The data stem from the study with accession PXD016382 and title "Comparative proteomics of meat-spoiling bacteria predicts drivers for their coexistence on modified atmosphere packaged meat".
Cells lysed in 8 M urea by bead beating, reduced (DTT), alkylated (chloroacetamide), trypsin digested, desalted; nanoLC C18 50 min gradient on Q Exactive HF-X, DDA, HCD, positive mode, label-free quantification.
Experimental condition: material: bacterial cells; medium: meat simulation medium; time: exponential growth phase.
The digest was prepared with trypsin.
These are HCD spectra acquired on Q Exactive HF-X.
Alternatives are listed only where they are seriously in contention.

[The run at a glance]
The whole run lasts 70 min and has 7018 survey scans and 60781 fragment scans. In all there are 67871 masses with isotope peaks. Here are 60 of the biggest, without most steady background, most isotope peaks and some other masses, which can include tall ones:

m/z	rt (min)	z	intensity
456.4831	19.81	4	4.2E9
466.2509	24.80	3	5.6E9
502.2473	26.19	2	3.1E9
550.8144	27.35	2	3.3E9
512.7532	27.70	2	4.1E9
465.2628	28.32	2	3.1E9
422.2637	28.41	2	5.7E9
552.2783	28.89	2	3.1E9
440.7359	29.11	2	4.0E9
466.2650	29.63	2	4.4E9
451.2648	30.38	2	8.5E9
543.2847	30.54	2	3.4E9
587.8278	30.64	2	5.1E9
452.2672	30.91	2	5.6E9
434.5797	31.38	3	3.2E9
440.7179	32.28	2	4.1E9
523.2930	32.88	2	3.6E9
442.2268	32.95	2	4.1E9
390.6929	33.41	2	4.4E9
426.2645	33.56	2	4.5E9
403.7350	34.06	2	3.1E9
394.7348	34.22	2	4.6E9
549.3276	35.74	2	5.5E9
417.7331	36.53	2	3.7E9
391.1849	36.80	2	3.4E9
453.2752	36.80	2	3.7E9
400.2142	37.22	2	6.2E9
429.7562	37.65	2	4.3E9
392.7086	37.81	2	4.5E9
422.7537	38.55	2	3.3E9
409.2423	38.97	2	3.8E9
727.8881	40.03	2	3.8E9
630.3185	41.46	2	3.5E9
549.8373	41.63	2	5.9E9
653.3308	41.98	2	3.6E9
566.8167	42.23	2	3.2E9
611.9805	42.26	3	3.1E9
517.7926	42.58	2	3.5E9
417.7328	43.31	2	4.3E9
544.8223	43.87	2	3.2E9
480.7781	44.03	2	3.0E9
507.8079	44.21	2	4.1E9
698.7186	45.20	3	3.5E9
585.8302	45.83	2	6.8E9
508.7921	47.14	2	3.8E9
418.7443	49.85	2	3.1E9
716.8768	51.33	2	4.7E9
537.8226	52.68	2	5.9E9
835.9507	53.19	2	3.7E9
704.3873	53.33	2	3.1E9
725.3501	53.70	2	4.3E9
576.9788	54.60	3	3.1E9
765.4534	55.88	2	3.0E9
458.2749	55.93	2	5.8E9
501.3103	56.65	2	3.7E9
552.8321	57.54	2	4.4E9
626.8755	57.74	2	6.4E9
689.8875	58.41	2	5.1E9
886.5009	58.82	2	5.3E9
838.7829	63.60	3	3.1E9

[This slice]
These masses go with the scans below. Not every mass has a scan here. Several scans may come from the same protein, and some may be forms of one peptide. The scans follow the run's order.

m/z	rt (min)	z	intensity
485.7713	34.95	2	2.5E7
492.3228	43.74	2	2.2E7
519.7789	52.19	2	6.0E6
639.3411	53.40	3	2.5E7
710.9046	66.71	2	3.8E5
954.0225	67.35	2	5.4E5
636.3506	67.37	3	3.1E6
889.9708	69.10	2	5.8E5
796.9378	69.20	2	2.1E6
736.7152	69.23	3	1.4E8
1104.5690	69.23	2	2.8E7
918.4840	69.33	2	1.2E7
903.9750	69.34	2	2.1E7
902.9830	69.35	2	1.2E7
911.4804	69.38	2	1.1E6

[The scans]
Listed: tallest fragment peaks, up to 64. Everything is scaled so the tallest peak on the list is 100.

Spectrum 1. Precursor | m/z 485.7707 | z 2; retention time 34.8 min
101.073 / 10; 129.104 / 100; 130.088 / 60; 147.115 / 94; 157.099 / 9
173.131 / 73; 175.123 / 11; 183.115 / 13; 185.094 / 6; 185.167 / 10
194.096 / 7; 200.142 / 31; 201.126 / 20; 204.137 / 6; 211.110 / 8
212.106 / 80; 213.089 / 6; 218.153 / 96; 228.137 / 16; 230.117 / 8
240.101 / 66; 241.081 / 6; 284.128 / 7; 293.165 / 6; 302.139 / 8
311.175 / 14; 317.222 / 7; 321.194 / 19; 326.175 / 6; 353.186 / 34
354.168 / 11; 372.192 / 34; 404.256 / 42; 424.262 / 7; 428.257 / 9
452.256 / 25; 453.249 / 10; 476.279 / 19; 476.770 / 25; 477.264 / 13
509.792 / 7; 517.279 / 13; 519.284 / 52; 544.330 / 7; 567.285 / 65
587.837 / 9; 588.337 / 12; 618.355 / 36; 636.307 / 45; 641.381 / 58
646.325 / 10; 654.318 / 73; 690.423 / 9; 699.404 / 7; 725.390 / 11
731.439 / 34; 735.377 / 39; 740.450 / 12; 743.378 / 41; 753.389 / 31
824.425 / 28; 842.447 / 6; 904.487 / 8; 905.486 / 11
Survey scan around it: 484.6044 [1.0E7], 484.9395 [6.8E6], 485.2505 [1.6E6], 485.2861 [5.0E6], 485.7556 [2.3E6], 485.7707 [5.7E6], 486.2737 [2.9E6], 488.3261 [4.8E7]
Peptide candidates:
  QE[Dehydrated]LVDSVAK	fairly high
Source protein: DNA-binding protein HU (KII88_07705, A0AB35G0M5)
Fragment matches:
101.073 / 10 a1; 129.104 / 100 y1-H2O; 130.088 / 60 y1-NH3; 147.115 / 94 y1; 157.099 / 9 n/a
173.131 / 73 n/a; 175.123 / 11 n/a; 183.115 / 13 n/a; 185.094 / 6 n/a; 185.167 / 10 n/a
194.096 / 7 n/a; 200.142 / 31 y2-H2O; 201.126 / 20 y2-NH3; 204.137 / 6 n/a; 211.110 / 8 n/a
212.106 / 80 a2; 213.089 / 6 n/a; 218.153 / 96 y2; 228.137 / 16 n/a; 230.117 / 8 n/a
240.101 / 66 b2; 241.081 / 6 n/a; 284.128 / 7 internal-VDS-H2O; 293.165 / 6 n/a; 302.139 / 8 internal-VDS
311.175 / 14 n/a; 317.222 / 7 y3; 321.194 / 19 n/a; 326.175 / 6 n/a; 353.186 / 34 b3
354.168 / 11 n/a; 372.192 / 34 n/a; 404.256 / 42 y4; 424.262 / 7 a4; 428.257 / 9 n/a
452.256 / 25 b4; 453.249 / 10 n/a; 476.279 / 19 n/a; 476.770 / 25 n/a; 477.264 / 13 n/a
509.792 / 7 n/a; 517.279 / 13 n/a; 519.284 / 52 y5; 544.330 / 7 n/a; 567.285 / 65 b5
587.837 / 9 n/a; 588.337 / 12 n/a; 618.355 / 36 y6; 636.307 / 45 b6-H2O; 641.381 / 58 n/a
646.325 / 10 n/a; 654.318 / 73 b6; 690.423 / 9 n/a; 699.404 / 7 n/a; 725.390 / 11 a7
731.439 / 34 y7; 735.377 / 39 b7-H2O; 740.450 / 12 n/a; 743.378 / 41 n/a; 753.389 / 31 b7
824.425 / 28 b8; 842.447 / 6 n/a; 904.487 / 8 n/a; 905.486 / 11 n/a

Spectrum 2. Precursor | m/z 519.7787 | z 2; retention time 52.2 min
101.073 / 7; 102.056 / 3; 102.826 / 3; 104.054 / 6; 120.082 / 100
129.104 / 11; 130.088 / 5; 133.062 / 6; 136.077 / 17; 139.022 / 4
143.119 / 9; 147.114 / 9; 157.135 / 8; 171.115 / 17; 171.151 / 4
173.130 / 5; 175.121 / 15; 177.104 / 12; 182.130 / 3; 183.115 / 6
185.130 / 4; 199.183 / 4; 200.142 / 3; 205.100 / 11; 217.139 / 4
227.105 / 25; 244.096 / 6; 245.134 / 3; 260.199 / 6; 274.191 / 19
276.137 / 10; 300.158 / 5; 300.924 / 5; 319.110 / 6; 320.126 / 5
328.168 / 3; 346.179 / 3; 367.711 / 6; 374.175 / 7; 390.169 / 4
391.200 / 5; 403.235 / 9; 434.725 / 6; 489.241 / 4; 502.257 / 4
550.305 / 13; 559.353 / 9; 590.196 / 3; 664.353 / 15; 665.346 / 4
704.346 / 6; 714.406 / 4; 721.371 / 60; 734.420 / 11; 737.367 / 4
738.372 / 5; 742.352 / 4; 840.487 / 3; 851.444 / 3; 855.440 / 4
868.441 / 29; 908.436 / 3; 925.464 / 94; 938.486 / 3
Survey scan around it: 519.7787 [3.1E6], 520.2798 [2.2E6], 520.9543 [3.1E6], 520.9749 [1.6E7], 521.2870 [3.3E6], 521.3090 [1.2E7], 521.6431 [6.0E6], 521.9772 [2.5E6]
Peptide candidates:
  IGFGNFEVR	high
Source protein: DNA-binding protein HU (KII88_07705, A0AB35G0M5)
Fragment matches:
101.073 / 7 n/a; 102.056 / 3 imm E; 102.826 / 3 n/a; 104.054 / 6 n/a; 120.082 / 100 imm F
129.104 / 11 n/a; 130.088 / 5 n/a; 133.062 / 6 n/a; 136.077 / 17 n/a; 139.022 / 4 n/a
143.119 / 9 a2; 147.114 / 9 n/a; 157.135 / 8 n/a; 171.115 / 17 b2; 171.151 / 4 n/a
173.130 / 5 n/a; 175.121 / 15 y1; 177.104 / 12 internal-GF-CO; 182.130 / 3 n/a; 183.115 / 6 n/a
185.130 / 4 n/a; 199.183 / 4 n/a; 200.142 / 3 n/a; 205.100 / 11 internal-GF; 217.139 / 4 n/a
227.105 / 25 n/a; 244.096 / 6 n/a; 245.134 / 3 n/a; 260.199 / 6 n/a; 274.191 / 19 y2
276.137 / 10 n/a; 300.158 / 5 n/a; 300.924 / 5 n/a; 319.110 / 6 n/a; 320.126 / 5 n/a
328.168 / 3 n/a; 346.179 / 3 n/a; 367.711 / 6 n/a; 374.175 / 7 n/a; 390.169 / 4 n/a
391.200 / 5 n/a; 403.235 / 9 y3; 434.725 / 6 y7²⁺; 489.241 / 4 n/a; 502.257 / 4 n/a
550.305 / 13 y4; 559.353 / 9 n/a; 590.196 / 3 n/a; 664.353 / 15 y5; 665.346 / 4 n/a
704.346 / 6 y6-NH3; 714.406 / 4 n/a; 721.371 / 60 y6; 734.420 / 11 n/a; 737.367 / 4 n/a
738.372 / 5 n/a; 742.352 / 4 n/a; 840.487 / 3 n/a; 851.444 / 3 n/a; 855.440 / 4 n/a
868.441 / 29 y7; 908.436 / 3 y8-NH3; 925.464 / 94 y8; 938.486 / 3 n/a

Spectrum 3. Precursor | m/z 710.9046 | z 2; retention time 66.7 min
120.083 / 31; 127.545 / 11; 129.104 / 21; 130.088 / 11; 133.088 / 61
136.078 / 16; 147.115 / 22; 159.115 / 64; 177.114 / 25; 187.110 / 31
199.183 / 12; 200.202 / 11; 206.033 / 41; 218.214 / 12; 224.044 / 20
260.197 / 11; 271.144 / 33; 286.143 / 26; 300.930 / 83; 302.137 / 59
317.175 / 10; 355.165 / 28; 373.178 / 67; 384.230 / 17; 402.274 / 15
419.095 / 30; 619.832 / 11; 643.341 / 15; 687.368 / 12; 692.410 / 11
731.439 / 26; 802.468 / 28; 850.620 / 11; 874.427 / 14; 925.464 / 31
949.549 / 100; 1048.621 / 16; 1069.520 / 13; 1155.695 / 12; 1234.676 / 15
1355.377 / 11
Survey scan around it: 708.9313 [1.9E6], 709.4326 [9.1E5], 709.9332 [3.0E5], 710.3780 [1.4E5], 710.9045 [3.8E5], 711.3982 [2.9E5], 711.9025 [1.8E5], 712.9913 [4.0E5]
Peptide candidates:
  SVDAVFASIEAALK	fairly high
Source protein: DNA-binding protein HU (KII88_07705, A0AB35G0M5)
Fragment matches:
120.083 / 31 imm F; 127.545 / 11 n/a; 129.104 / 21 y1-H2O; 130.088 / 11 y1-NH3; 133.088 / 61 n/a
136.078 / 16 n/a; 147.115 / 22 y1; 159.115 / 64 a2; 177.114 / 25 n/a; 187.110 / 31 b2
199.183 / 12 n/a; 200.202 / 11 n/a; 206.033 / 41 n/a; 218.214 / 12 n/a; 224.044 / 20 n/a
260.197 / 11 y2; 271.144 / 33 n/a; 286.143 / 26 internal-VDA; 300.930 / 83 n/a; 302.137 / 59 b3
317.175 / 10 n/a; 355.165 / 28 b4-H2O; 373.178 / 67 b4; 384.230 / 17 n/a; 402.274 / 15 y4
419.095 / 30 n/a; 619.832 / 11 n/a; 643.341 / 15 n/a; 687.368 / 12 n/a; 692.410 / 11 n/a
731.439 / 26 y7; 802.468 / 28 y8; 850.620 / 11 n/a; 874.427 / 14 n/a; 925.464 / 31 n/a
949.549 / 100 y9; 1048.621 / 16 y10; 1069.520 / 13 n/a; 1155.695 / 12 n/a; 1234.676 / 15 y12
1355.377 / 11 n/a

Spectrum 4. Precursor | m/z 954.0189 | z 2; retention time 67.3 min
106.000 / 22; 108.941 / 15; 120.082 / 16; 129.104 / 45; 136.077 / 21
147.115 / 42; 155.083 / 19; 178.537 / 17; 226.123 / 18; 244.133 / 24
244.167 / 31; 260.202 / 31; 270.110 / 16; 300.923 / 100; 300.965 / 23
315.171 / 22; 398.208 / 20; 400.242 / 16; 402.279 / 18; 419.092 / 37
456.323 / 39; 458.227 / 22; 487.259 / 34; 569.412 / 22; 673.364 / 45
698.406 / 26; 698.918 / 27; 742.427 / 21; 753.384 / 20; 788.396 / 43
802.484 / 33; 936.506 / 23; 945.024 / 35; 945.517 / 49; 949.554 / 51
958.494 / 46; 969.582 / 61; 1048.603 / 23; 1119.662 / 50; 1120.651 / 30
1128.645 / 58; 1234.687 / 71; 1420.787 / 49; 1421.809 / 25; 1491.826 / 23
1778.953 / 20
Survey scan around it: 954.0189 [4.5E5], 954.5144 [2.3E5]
Against scan 3, this peptide measures about 486.23 Da heavier. The peaks in common include that scan's y1, y2, y4, y8, y9, y10 and y12.
Peptide candidates:
  KDATASVDAVFASIEAALK	high
Source protein: DNA-binding protein HU (KII88_07705, A0AB35G0M5)
Fragment matches:
106.000 / 22 n/a; 108.941 / 15 n/a; 120.082 / 16 imm F; 129.104 / 45 y1-H2O; 136.077 / 21 n/a
147.115 / 42 y1; 155.083 / 19 n/a; 178.537 / 17 n/a; 226.123 / 18 b2-H2O; 244.133 / 24 b2
244.167 / 31 n/a; 260.202 / 31 y2; 270.110 / 16 n/a; 300.923 / 100 n/a; 300.965 / 23 n/a
315.171 / 22 b3; 398.208 / 20 b4-H2O; 400.242 / 16 n/a; 402.279 / 18 y4; 419.092 / 37 n/a
456.323 / 39 n/a; 458.227 / 22 n/a; 487.259 / 34 b5; 569.412 / 22 n/a; 673.364 / 45 b7
698.406 / 26 n/a; 698.918 / 27 n/a; 742.427 / 21 n/a; 753.384 / 20 b15²⁺; 788.396 / 43 b8
802.484 / 33 y8; 936.506 / 23 n/a; 945.024 / 35 prec-H2O²⁺; 945.517 / 49 prec-NH3²⁺; 949.554 / 51 y9
958.494 / 46 b10; 969.582 / 61 n/a; 1048.603 / 23 y10; 1119.662 / 50 y11; 1120.651 / 30 n/a
1128.645 / 58 n/a; 1234.687 / 71 y12; 1420.787 / 49 y14; 1421.809 / 25 n/a; 1491.826 / 23 y15
1778.953 / 20 y18

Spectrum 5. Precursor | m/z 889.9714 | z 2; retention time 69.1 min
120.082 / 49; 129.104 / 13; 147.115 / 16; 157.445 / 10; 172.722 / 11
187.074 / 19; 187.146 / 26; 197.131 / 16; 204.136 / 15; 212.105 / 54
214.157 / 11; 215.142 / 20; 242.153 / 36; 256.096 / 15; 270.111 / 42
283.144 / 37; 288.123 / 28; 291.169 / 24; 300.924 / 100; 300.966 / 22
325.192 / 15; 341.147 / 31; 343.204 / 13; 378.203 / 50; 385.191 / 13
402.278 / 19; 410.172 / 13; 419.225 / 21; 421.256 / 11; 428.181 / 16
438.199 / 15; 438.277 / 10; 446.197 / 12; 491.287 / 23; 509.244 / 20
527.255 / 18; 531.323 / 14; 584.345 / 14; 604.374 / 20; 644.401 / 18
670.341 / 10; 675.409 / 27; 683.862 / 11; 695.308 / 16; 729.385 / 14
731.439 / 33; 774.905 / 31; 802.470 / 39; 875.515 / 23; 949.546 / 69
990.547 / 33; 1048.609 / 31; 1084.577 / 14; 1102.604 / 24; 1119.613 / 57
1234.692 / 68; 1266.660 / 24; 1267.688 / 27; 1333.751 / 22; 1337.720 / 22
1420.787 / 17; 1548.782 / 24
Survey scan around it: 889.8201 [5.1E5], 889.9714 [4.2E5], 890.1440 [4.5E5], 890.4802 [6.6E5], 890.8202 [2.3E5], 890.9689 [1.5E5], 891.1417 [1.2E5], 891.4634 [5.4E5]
Relative to scan 4, this peptide measures about 128.10 Da lighter. The peaks in common include that scan's y1, y4, y8, y9, y10, y12 and y14. Moved by the same mass: scan 4's b3 to 187.074 (b2 here).
Peptide candidates:
  DATASVDAVFASIEAALK	high
Source protein: DNA-binding protein HU (KII88_07705, A0AB35G0M5)
Fragment matches:
120.082 / 49 imm F; 129.104 / 13 y1-H2O; 147.115 / 16 y1; 157.445 / 10 n/a; 172.722 / 11 n/a
187.074 / 19 b2; 187.146 / 26 n/a; 197.131 / 16 n/a; 204.136 / 15 n/a; 212.105 / 54 n/a
214.157 / 11 n/a; 215.142 / 20 n/a; 242.153 / 36 n/a; 256.096 / 15 n/a; 270.111 / 42 b3-H2O
283.144 / 37 n/a; 288.123 / 28 b3; 291.169 / 24 n/a; 300.924 / 100 n/a; 300.966 / 22 n/a
325.192 / 15 n/a; 341.147 / 31 b4-H2O; 343.204 / 13 n/a; 378.203 / 50 n/a; 385.191 / 13 n/a
402.278 / 19 y4; 410.172 / 13 n/a; 419.225 / 21 n/a; 421.256 / 11 n/a; 428.181 / 16 b5-H2O
438.199 / 15 n/a; 438.277 / 10 n/a; 446.197 / 12 b5; 491.287 / 23 n/a; 509.244 / 20 n/a
527.255 / 18 b6-H2O; 531.323 / 14 y5; 584.345 / 14 n/a; 604.374 / 20 n/a; 644.401 / 18 y6
670.341 / 10 n/a; 675.409 / 27 n/a; 683.862 / 11 n/a; 695.308 / 16 n/a; 729.385 / 14 n/a
731.439 / 33 y7; 774.905 / 31 n/a; 802.470 / 39 y8; 875.515 / 23 n/a; 949.546 / 69 y9
990.547 / 33 n/a; 1048.609 / 31 y10; 1084.577 / 14 n/a; 1102.604 / 24 n/a; 1119.613 / 57 n/a
1234.692 / 68 y12; 1266.660 / 24 n/a; 1267.688 / 27 n/a; 1333.751 / 22 y13; 1337.720 / 22 n/a
1420.787 / 17 y14; 1548.782 / 24 n/a

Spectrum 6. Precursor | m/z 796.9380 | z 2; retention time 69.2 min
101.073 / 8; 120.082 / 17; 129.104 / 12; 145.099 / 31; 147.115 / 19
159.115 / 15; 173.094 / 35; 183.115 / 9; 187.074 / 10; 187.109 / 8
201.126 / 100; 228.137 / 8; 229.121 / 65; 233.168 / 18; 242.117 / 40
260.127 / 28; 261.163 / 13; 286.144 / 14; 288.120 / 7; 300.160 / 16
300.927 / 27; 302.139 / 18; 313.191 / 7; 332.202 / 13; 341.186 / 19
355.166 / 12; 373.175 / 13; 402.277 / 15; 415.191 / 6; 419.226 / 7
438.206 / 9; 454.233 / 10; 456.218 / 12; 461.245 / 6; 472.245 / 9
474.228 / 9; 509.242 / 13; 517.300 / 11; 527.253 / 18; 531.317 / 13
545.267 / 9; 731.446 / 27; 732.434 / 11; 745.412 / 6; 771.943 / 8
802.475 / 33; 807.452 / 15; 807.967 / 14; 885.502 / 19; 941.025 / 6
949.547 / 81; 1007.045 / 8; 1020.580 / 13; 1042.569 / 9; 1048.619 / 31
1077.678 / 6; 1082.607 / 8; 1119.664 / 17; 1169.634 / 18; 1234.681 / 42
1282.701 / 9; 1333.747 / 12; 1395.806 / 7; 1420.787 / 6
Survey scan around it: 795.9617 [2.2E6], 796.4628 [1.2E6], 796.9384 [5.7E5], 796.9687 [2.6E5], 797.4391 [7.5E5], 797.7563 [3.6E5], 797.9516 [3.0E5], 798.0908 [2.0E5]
Relative to scan 3, the neutral mass is about 172.07 Da heavier. Shared peaks include that scan's y1, y4, y7, y8, y9, y10 and y12.
Peptide candidates:
  TASVDAVFASIEAALK	high
Source protein: DNA-binding protein HU (KII88_07705, A0AB35G0M5)
Fragment matches:
101.073 / 8 n/a; 120.082 / 17 imm F; 129.104 / 12 y1-H2O; 145.099 / 31 a2; 147.115 / 19 y1
159.115 / 15 internal-SV-CO; 173.094 / 35 b2; 183.115 / 9 internal-SI-H2O; 187.074 / 10 internal-DA; 187.109 / 8 internal-SV
201.126 / 100 internal-SI; 228.137 / 8 n/a; 229.121 / 65 n/a; 233.168 / 18 n/a; 242.117 / 40 b3-H2O
260.127 / 28 b3; 261.163 / 13 n/a; 286.144 / 14 internal-VDA; 288.120 / 7 n/a; 300.160 / 16 n/a
300.927 / 27 n/a; 302.139 / 18 internal-SVD; 313.191 / 7 n/a; 332.202 / 13 n/a; 341.186 / 19 b4-H2O
355.166 / 12 n/a; 373.175 / 13 internal-ASVD; 402.277 / 15 y4; 415.191 / 6 n/a; 419.226 / 7 n/a
438.206 / 9 n/a; 454.233 / 10 n/a; 456.218 / 12 b5-H2O; 461.245 / 6 n/a; 472.245 / 9 n/a
474.228 / 9 b5; 509.242 / 13 n/a; 517.300 / 11 n/a; 527.253 / 18 b6-H2O; 531.317 / 13 y5
545.267 / 9 b6; 731.446 / 27 y7; 732.434 / 11 n/a; 745.412 / 6 n/a; 771.943 / 8 n/a
802.475 / 33 y8; 807.452 / 15 n/a; 807.967 / 14 n/a; 885.502 / 19 n/a; 941.025 / 6 n/a
949.547 / 81 y9; 1007.045 / 8 n/a; 1020.580 / 13 n/a; 1042.569 / 9 n/a; 1048.619 / 31 y10
1077.678 / 6 n/a; 1082.607 / 8 n/a; 1119.664 / 17 y11; 1169.634 / 18 n/a; 1234.681 / 42 y12
1282.701 / 9 n/a; 1333.747 / 12 y13; 1395.806 / 7 n/a; 1420.787 / 6 y14

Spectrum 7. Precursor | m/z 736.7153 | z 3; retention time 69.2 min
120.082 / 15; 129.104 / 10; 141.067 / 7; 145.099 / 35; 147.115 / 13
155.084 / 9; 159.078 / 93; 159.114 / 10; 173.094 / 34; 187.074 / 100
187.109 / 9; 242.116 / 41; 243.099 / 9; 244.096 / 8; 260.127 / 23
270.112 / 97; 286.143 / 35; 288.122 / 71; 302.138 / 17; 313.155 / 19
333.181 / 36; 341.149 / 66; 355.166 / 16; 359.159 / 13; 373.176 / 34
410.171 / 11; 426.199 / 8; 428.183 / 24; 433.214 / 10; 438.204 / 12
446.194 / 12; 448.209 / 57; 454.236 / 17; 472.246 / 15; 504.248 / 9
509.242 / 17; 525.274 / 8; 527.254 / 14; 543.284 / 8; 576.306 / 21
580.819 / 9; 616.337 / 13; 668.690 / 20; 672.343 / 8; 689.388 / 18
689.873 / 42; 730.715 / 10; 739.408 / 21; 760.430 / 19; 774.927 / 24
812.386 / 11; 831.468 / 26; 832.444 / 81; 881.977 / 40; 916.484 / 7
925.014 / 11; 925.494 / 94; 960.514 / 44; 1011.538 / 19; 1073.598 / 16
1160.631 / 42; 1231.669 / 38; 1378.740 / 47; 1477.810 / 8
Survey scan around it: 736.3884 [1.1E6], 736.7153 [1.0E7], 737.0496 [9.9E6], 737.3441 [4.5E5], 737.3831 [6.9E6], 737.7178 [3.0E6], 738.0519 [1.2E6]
Compared with scan 5, this peptide measures about 429.20 Da heavier. Recurring here: that scan's b2, b3, b5 and y1. Shifted by that mass: scan 5's y4 to 831.468 (y8 here), y5 to 960.514 (y9 here), y6 to 1073.598 (y10 here), y7 to 1160.631 (y11 here), y8 to 1231.669 (y12 here).
Peptide candidates:
  DATASVDAVFASIEAALKN[Deamidated]GEK	high
Source protein: DNA-binding protein HU (KII88_07705, A0AB35G0M5)
Fragment matches:
120.082 / 15 imm F; 129.104 / 10 y1-H2O; 141.067 / 7 n/a; 145.099 / 35 internal-AT-CO; 147.115 / 13 y1
155.084 / 9 internal-AT-H2O; 159.078 / 93 a2; 159.114 / 10 internal-SV-CO; 173.094 / 34 internal-AT; 187.074 / 100 b2
187.109 / 9 internal-SV; 242.116 / 41 n/a; 243.099 / 9 n/a; 244.096 / 8 n/a; 260.127 / 23 a3
270.112 / 97 b3-H2O; 286.143 / 35 internal-VDA; 288.122 / 71 b3; 302.138 / 17 internal-SVD; 313.155 / 19 n/a
333.181 / 36 y3; 341.149 / 66 b4-H2O; 355.166 / 16 n/a; 359.159 / 13 b4; 373.176 / 34 internal-ASVD
410.171 / 11 n/a; 426.199 / 8 n/a; 428.183 / 24 b5-H2O; 433.214 / 10 internal-DAVF; 438.204 / 12 n/a
446.194 / 12 b5; 448.209 / 57 y4; 454.236 / 17 n/a; 472.246 / 15 y9-NH3²⁺; 504.248 / 9 n/a
509.242 / 17 n/a; 525.274 / 8 n/a; 527.254 / 14 b6-H2O; 543.284 / 8 n/a; 576.306 / 21 y5
580.819 / 9 y11²⁺; 616.337 / 13 y12²⁺; 668.690 / 20 n/a; 672.343 / 8 n/a; 689.388 / 18 y6
689.873 / 42 y13²⁺; 730.715 / 10 prec-H2O³⁺; 739.408 / 21 y14²⁺; 760.430 / 19 y7; 774.927 / 24 y15²⁺
812.386 / 11 b9-H2O; 831.468 / 26 y8; 832.444 / 81 y16²⁺; 881.977 / 40 y17²⁺; 916.484 / 7 y18-H2O²⁺
925.014 / 11 n/a; 925.494 / 94 y18²⁺; 960.514 / 44 y9; 1011.538 / 19 y20²⁺; 1073.598 / 16 y10
1160.631 / 42 y11; 1231.669 / 38 y12; 1378.740 / 47 y13; 1477.810 / 8 y14

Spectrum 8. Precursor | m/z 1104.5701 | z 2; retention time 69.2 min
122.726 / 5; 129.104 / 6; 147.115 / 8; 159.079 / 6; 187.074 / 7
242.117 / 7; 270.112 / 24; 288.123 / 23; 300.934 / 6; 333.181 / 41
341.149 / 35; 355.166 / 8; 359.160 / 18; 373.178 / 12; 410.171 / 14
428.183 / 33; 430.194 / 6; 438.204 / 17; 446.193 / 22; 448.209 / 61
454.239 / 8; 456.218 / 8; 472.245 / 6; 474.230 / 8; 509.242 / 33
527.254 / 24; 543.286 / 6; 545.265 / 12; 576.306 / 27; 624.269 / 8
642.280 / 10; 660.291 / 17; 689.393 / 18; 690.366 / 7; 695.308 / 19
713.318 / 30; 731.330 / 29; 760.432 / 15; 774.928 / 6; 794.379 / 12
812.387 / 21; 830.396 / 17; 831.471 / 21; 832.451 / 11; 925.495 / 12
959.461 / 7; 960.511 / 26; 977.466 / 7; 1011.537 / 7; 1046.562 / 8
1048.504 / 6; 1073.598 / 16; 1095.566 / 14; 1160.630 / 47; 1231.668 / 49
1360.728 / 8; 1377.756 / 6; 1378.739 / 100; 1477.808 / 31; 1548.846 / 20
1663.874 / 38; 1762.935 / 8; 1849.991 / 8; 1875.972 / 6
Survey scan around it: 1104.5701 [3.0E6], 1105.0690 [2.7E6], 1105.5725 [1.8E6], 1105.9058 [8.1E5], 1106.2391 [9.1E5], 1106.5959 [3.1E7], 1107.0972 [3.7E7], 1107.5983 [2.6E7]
The same neutral mass as scan 7, at another charge and at about the same time. Shared peaks include that scan's y10, y11, y12, y13, y14, y15²⁺, y18²⁺ and y20²⁺.
Peptide candidates:
  DATASVDAVFASIEAALKN[Deamidated]GEK	high
Source protein: DNA-binding protein HU (KII88_07705, A0AB35G0M5)
Fragment matches:
122.726 / 5 n/a; 129.104 / 6 y1-H2O; 147.115 / 8 y1; 159.079 / 6 a2; 187.074 / 7 b2
242.117 / 7 n/a; 270.112 / 24 b3-H2O; 288.123 / 23 b3; 300.934 / 6 n/a; 333.181 / 41 y3
341.149 / 35 b4-H2O; 355.166 / 8 n/a; 359.160 / 18 b4; 373.178 / 12 internal-ASVD; 410.171 / 14 n/a
428.183 / 33 b5-H2O; 430.194 / 6 y4-H2O; 438.204 / 17 n/a; 446.193 / 22 b5; 448.209 / 61 y4
454.239 / 8 n/a; 456.218 / 8 n/a; 472.245 / 6 n/a; 474.230 / 8 n/a; 509.242 / 33 n/a
527.254 / 24 b6-H2O; 543.286 / 6 n/a; 545.265 / 12 b6; 576.306 / 27 y5; 624.269 / 8 n/a
642.280 / 10 b7-H2O; 660.291 / 17 b7; 689.393 / 18 y6; 690.366 / 7 n/a; 695.308 / 19 n/a
713.318 / 30 b8-H2O; 731.330 / 29 b8; 760.432 / 15 y7; 774.928 / 6 y15²⁺; 794.379 / 12 n/a
812.387 / 21 b9-H2O; 830.396 / 17 b9; 831.471 / 21 y8; 832.451 / 11 n/a; 925.495 / 12 y18²⁺
959.461 / 7 b10-H2O; 960.511 / 26 y9; 977.466 / 7 b10; 1011.537 / 7 y20²⁺; 1046.562 / 8 n/a
1048.504 / 6 b11; 1073.598 / 16 y10; 1095.566 / 14 prec-H2O²⁺; 1160.630 / 47 y11; 1231.668 / 49 y12
1360.728 / 8 y13-H2O; 1377.756 / 6 n/a; 1378.739 / 100 y13; 1477.808 / 31 y14; 1548.846 / 20 y15
1663.874 / 38 y16; 1762.935 / 8 y17; 1849.991 / 8 y18; 1875.972 / 6 b19

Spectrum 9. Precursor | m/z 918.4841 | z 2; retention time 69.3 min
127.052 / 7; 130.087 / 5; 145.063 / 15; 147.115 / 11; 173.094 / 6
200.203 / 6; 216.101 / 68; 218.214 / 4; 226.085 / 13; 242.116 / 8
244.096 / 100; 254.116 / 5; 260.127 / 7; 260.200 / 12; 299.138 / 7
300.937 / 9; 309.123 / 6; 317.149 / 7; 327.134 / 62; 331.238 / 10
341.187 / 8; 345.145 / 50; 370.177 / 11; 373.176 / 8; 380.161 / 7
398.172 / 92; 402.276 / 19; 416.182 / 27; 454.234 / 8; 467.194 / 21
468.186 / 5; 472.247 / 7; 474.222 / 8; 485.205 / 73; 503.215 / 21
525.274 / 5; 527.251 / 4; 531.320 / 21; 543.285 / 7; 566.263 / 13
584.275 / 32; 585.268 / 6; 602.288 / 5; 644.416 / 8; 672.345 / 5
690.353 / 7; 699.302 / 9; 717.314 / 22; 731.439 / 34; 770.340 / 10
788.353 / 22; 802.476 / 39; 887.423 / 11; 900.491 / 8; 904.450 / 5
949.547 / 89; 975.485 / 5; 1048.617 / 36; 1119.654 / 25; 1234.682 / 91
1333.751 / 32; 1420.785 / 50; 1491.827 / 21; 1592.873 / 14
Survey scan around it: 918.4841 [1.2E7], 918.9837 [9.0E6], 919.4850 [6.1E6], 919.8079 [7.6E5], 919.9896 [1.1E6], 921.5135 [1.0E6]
Against scan 5, this peptide measures about 57.03 Da heavier. Recurring here: scan 5's y5, y7, y8, y9, y10, y12, y13 and y14. Moved by the same mass: scan 5's b2 to 244.096, b3 to 345.145, b5 to 503.215.
Peptide candidates:
  [Carbamidomethyl]-DATASVDAVFASIEAALK	medium
  D[Carbamidomethyl]ATASVDAVFASIEAALK	very low
Too few site-determining ions to place the modification firmly.
Source protein: DNA-binding protein HU (KII88_07705, A0AB35G0M5), if the peptide is right
Fragment matches (top candidate):
127.052 / 7 n/a; 130.087 / 5 y1-NH3; 145.063 / 15 a1; 147.115 / 11 y1; 173.094 / 6 internal-AT
200.203 / 6 n/a; 216.101 / 68 a2; 218.214 / 4 n/a; 226.085 / 13 b2-H2O; 242.116 / 8 internal-TAS-H2O
244.096 / 100 b2; 254.116 / 5 n/a; 260.127 / 7 internal-TAS; 260.200 / 12 y2; 299.138 / 7 n/a
300.937 / 9 n/a; 309.123 / 6 n/a; 317.149 / 7 a3; 327.134 / 62 b3-H2O; 331.238 / 10 y3
341.187 / 8 n/a; 345.145 / 50 b3; 370.177 / 11 n/a; 373.176 / 8 internal-ASVD; 380.161 / 7 n/a
398.172 / 92 b4-H2O; 402.276 / 19 y4; 416.182 / 27 b4; 454.234 / 8 n/a; 467.194 / 21 n/a
468.186 / 5 n/a; 472.247 / 7 n/a; 474.222 / 8 n/a; 485.205 / 73 b5-H2O; 503.215 / 21 b5
525.274 / 5 n/a; 527.251 / 4 n/a; 531.320 / 21 y5; 543.285 / 7 n/a; 566.263 / 13 n/a
584.275 / 32 b6-H2O; 585.268 / 6 n/a; 602.288 / 5 b6; 644.416 / 8 n/a; 672.345 / 5 n/a
690.353 / 7 n/a; 699.302 / 9 b7-H2O; 717.314 / 22 b7; 731.439 / 34 y7; 770.340 / 10 b8-H2O
788.353 / 22 b8; 802.476 / 39 y8; 887.423 / 11 b9; 900.491 / 8 n/a; 904.450 / 5 n/a
949.547 / 89 y9; 975.485 / 5 n/a; 1048.617 / 36 y10; 1119.654 / 25 y11; 1234.682 / 91 y12
1333.751 / 32 y13; 1420.785 / 50 y14; 1491.827 / 21 y15; 1592.873 / 14 y16

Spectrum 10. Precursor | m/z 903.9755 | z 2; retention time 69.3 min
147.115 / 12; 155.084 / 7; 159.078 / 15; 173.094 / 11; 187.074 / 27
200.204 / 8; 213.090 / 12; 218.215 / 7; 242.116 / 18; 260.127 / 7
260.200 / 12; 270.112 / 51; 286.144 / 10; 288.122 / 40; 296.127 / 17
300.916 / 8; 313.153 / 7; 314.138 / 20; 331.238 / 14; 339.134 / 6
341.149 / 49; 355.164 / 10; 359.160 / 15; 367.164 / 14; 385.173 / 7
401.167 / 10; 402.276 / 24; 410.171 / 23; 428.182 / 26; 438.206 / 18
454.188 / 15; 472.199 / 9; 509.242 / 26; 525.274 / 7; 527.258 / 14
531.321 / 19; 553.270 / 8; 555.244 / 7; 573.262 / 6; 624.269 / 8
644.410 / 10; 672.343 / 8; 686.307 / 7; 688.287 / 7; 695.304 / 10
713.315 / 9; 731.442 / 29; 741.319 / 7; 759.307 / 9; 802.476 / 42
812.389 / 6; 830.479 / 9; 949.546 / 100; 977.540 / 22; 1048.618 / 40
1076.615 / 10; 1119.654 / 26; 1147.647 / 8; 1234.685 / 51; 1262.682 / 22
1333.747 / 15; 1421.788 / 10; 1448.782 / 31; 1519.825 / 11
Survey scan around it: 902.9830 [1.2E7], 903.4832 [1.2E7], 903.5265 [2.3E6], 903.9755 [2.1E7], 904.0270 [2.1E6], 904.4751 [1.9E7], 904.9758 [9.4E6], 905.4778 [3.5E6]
Relative to scan 5, the neutral mass is about 28.01 Da heavier. The peaks in common include scan 5's y5, y6, y7, y8, y9, y10, y12 and y13. Shifted by that mass: scan 5's y14 to 1448.782.
Peptide candidates:
  DATAS[Formyl]VDAVFASIEAALK	fairly high
Source protein: DNA-binding protein HU (KII88_07705, A0AB35G0M5)
Fragment matches:
147.115 / 12 y1; 155.084 / 7 internal-AT-H2O; 159.078 / 15 a2; 173.094 / 11 internal-AT; 187.074 / 27 b2
200.204 / 8 n/a; 213.090 / 12 n/a; 218.215 / 7 n/a; 242.116 / 18 n/a; 260.127 / 7 a3
260.200 / 12 y2; 270.112 / 51 b3-H2O; 286.144 / 10 internal-AS[Formyl]V; 288.122 / 40 b3; 296.127 / 17 n/a
300.916 / 8 n/a; 313.153 / 7 n/a; 314.138 / 20 n/a; 331.238 / 14 y3; 339.134 / 6 n/a
341.149 / 49 b4-H2O; 355.164 / 10 n/a; 359.160 / 15 b4; 367.164 / 14 n/a; 385.173 / 7 n/a
401.167 / 10 n/a; 402.276 / 24 y4; 410.171 / 23 n/a; 428.182 / 26 n/a; 438.206 / 18 n/a
454.188 / 15 n/a; 472.199 / 9 n/a; 509.242 / 26 n/a; 525.274 / 7 n/a; 527.258 / 14 n/a
531.321 / 19 y5; 553.270 / 8 n/a; 555.244 / 7 b6-H2O; 573.262 / 6 b6; 624.269 / 8 n/a
644.410 / 10 y6; 672.343 / 8 n/a; 686.307 / 7 n/a; 688.287 / 7 b7; 695.304 / 10 n/a
713.315 / 9 n/a; 731.442 / 29 y7; 741.319 / 7 b8-H2O; 759.307 / 9 n/a; 802.476 / 42 y8
812.389 / 6 n/a; 830.479 / 9 n/a; 949.546 / 100 y9; 977.540 / 22 n/a; 1048.618 / 40 y10
1076.615 / 10 n/a; 1119.654 / 26 y11; 1147.647 / 8 n/a; 1234.685 / 51 y12; 1262.682 / 22 n/a
1333.747 / 15 y13; 1421.788 / 10 n/a; 1448.782 / 31 y14; 1519.825 / 11 y15

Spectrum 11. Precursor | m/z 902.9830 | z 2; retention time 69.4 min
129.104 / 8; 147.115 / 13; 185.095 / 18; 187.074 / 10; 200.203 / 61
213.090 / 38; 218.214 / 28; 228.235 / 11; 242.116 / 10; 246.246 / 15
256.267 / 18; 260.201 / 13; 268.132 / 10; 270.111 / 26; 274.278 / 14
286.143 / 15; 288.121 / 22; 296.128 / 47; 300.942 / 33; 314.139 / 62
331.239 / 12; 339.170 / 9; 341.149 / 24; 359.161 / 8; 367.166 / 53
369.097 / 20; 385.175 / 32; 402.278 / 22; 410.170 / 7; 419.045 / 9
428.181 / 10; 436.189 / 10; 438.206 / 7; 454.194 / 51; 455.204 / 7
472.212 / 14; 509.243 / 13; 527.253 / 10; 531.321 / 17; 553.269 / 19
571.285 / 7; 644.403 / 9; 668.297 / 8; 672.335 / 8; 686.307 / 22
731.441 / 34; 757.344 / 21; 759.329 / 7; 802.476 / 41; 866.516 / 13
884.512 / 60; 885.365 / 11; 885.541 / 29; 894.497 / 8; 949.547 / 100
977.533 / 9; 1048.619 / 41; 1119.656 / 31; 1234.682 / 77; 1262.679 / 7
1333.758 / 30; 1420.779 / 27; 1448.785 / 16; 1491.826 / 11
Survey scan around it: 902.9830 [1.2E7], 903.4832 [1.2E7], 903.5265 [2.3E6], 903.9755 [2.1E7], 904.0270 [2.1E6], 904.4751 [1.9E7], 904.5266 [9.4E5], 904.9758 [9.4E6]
Against scan 5, this peptide measures about 26.02 Da heavier. The peaks in common include scan 5's y6, y7, y8, y9, y10, y12, y13 and y14. Moved by the same mass: that scan's b2 to 213.090, b3 to 314.139, b5 to 472.212.
Peptide candidates:
  [Delta:H(2)C(2)]-DATASVDAVFASIEAALK	fairly high
Source protein: DNA-binding protein HU (KII88_07705, A0AB35G0M5)
Fragment matches:
129.104 / 8 y1-H2O; 147.115 / 13 y1; 185.095 / 18 a2; 187.074 / 10 internal-DA; 200.203 / 61 n/a
213.090 / 38 b2; 218.214 / 28 n/a; 228.235 / 11 n/a; 242.116 / 10 n/a; 246.246 / 15 n/a
256.267 / 18 n/a; 260.201 / 13 y2; 268.132 / 10 n/a; 270.111 / 26 n/a; 274.278 / 14 n/a
286.143 / 15 a3; 288.121 / 22 n/a; 296.128 / 47 b3-H2O; 300.942 / 33 n/a; 314.139 / 62 b3
331.239 / 12 y3; 339.170 / 9 n/a; 341.149 / 24 n/a; 359.161 / 8 n/a; 367.166 / 53 b4-H2O
369.097 / 20 n/a; 385.175 / 32 b4; 402.278 / 22 y4; 410.170 / 7 n/a; 419.045 / 9 n/a
428.181 / 10 n/a; 436.189 / 10 n/a; 438.206 / 7 n/a; 454.194 / 51 b5-H2O; 455.204 / 7 n/a
472.212 / 14 b5; 509.243 / 13 n/a; 527.253 / 10 n/a; 531.321 / 17 y5; 553.269 / 19 b6-H2O
571.285 / 7 b6; 644.403 / 9 y6; 668.297 / 8 b7-H2O; 672.335 / 8 n/a; 686.307 / 22 b7
731.441 / 34 y7; 757.344 / 21 b8; 759.329 / 7 n/a; 802.476 / 41 y8; 866.516 / 13 n/a
884.512 / 60 n/a; 885.365 / 11 n/a; 885.541 / 29 n/a; 894.497 / 8 n/a; 949.547 / 100 y9
977.533 / 9 n/a; 1048.619 / 41 y10; 1119.656 / 31 y11; 1234.682 / 77 y12; 1262.679 / 7 n/a
1333.758 / 30 y13; 1420.779 / 27 y14; 1448.785 / 16 n/a; 1491.826 / 11 y15

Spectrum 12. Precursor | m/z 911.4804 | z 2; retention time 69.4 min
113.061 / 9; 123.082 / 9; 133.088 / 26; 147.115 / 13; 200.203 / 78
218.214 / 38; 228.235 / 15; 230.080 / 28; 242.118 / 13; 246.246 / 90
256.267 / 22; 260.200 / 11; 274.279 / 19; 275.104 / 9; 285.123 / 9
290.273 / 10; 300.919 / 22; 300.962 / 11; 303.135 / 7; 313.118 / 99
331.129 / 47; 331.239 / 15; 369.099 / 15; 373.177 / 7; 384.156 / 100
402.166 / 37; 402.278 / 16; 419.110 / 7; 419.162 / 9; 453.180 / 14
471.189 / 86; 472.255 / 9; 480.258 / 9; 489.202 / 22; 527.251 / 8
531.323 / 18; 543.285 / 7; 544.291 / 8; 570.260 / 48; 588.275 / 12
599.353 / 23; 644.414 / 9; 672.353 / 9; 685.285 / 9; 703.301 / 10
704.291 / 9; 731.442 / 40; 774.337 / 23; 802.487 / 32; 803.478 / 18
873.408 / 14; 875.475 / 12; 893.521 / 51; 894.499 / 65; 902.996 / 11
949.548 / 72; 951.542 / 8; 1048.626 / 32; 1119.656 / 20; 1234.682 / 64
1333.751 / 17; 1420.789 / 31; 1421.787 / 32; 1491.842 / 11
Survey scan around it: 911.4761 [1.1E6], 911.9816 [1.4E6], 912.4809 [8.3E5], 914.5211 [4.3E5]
Against scan 5, this peptide measures about 43.02 Da heavier. Recurring here: that scan's y6, y7, y8, y9, y10, y12, y13 and y14.
Peptide candidates:
  [Carbamyl]-DATASVDAVFASIEAALK	fairly high
Source protein: DNA-binding protein HU (KII88_07705, A0AB35G0M5)
Fragment matches:
113.061 / 9 n/a; 123.082 / 9 n/a; 133.088 / 26 n/a; 147.115 / 13 y1; 200.203 / 78 n/a
218.214 / 38 n/a; 228.235 / 15 n/a; 230.080 / 28 b2; 242.118 / 13 n/a; 246.246 / 90 n/a
256.267 / 22 n/a; 260.200 / 11 y2; 274.279 / 19 n/a; 275.104 / 9 n/a; 285.123 / 9 n/a
290.273 / 10 n/a; 300.919 / 22 n/a; 300.962 / 11 n/a; 303.135 / 7 a3; 313.118 / 99 b3-H2O
331.129 / 47 b3; 331.239 / 15 y3; 369.099 / 15 n/a; 373.177 / 7 internal-ASVD; 384.156 / 100 b4-H2O
402.166 / 37 b4; 402.278 / 16 y4; 419.110 / 7 n/a; 419.162 / 9 n/a; 453.180 / 14 n/a
471.189 / 86 b5-H2O; 472.255 / 9 n/a; 480.258 / 9 n/a; 489.202 / 22 b5; 527.251 / 8 n/a
531.323 / 18 y5; 543.285 / 7 n/a; 544.291 / 8 n/a; 570.260 / 48 b6-H2O; 588.275 / 12 b6
599.353 / 23 n/a; 644.414 / 9 y6; 672.353 / 9 n/a; 685.285 / 9 b7-H2O; 703.301 / 10 b7
704.291 / 9 n/a; 731.442 / 40 y7; 774.337 / 23 b8; 802.487 / 32 y8; 803.478 / 18 n/a
873.408 / 14 b9; 875.475 / 12 n/a; 893.521 / 51 n/a; 894.499 / 65 n/a; 902.996 / 11 n/a
949.548 / 72 y9; 951.542 / 8 n/a; 1048.626 / 32 y10; 1119.656 / 20 y11; 1234.682 / 64 y12
1333.751 / 17 y13; 1420.789 / 31 y14; 1421.787 / 32 y14+i; 1491.842 / 11 y15

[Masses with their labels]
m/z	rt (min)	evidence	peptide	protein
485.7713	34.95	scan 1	QE[Dehydrated]LVDSVAK	DNA-binding protein HU (A0AB35G0M5)
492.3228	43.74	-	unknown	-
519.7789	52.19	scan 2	IGFGNFEVR	DNA-binding protein HU (A0AB35G0M5)
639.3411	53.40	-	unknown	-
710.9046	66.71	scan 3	SVDAVFASIEAALK	DNA-binding protein HU (A0AB35G0M5)
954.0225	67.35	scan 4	KDATASVDAVFASIEAALK	DNA-binding protein HU (A0AB35G0M5)
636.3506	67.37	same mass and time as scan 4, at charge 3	KDATASVDAVFASIEAALK	DNA-binding protein HU (A0AB35G0M5)
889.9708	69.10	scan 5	DATASVDAVFASIEAALK	DNA-binding protein HU (A0AB35G0M5)
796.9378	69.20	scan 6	TASVDAVFASIEAALK	DNA-binding protein HU (A0AB35G0M5)
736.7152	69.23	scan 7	DATASVDAVFASIEAALKN[Deamidated]GEK	DNA-binding protein HU (A0AB35G0M5)
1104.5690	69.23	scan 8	DATASVDAVFASIEAALKN[Deamidated]GEK	DNA-binding protein HU (A0AB35G0M5)
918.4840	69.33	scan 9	[Carbamidomethyl]-DATASVDAVFASIEAALK (uncertain)	DNA-binding protein HU (A0AB35G0M5), if the peptide is right
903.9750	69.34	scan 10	DATAS[Formyl]VDAVFASIEAALK	DNA-binding protein HU (A0AB35G0M5)
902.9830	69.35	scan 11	[Delta:H(2)C(2)]-DATASVDAVFASIEAALK	DNA-binding protein HU (A0AB35G0M5)
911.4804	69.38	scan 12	[Carbamyl]-DATASVDAVFASIEAALK	DNA-binding protein HU (A0AB35G0M5)

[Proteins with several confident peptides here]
- Scans 1, 2, 3, 4, 5, 6, 7, 8, 10, 11 and 12: 7 peptides of DNA-binding protein HU (KII88_07705, A0AB35G0M5). These scans cover residues 5-13, 20-42 and 46-54 of its 91 residues. Scan 9 may belong here too.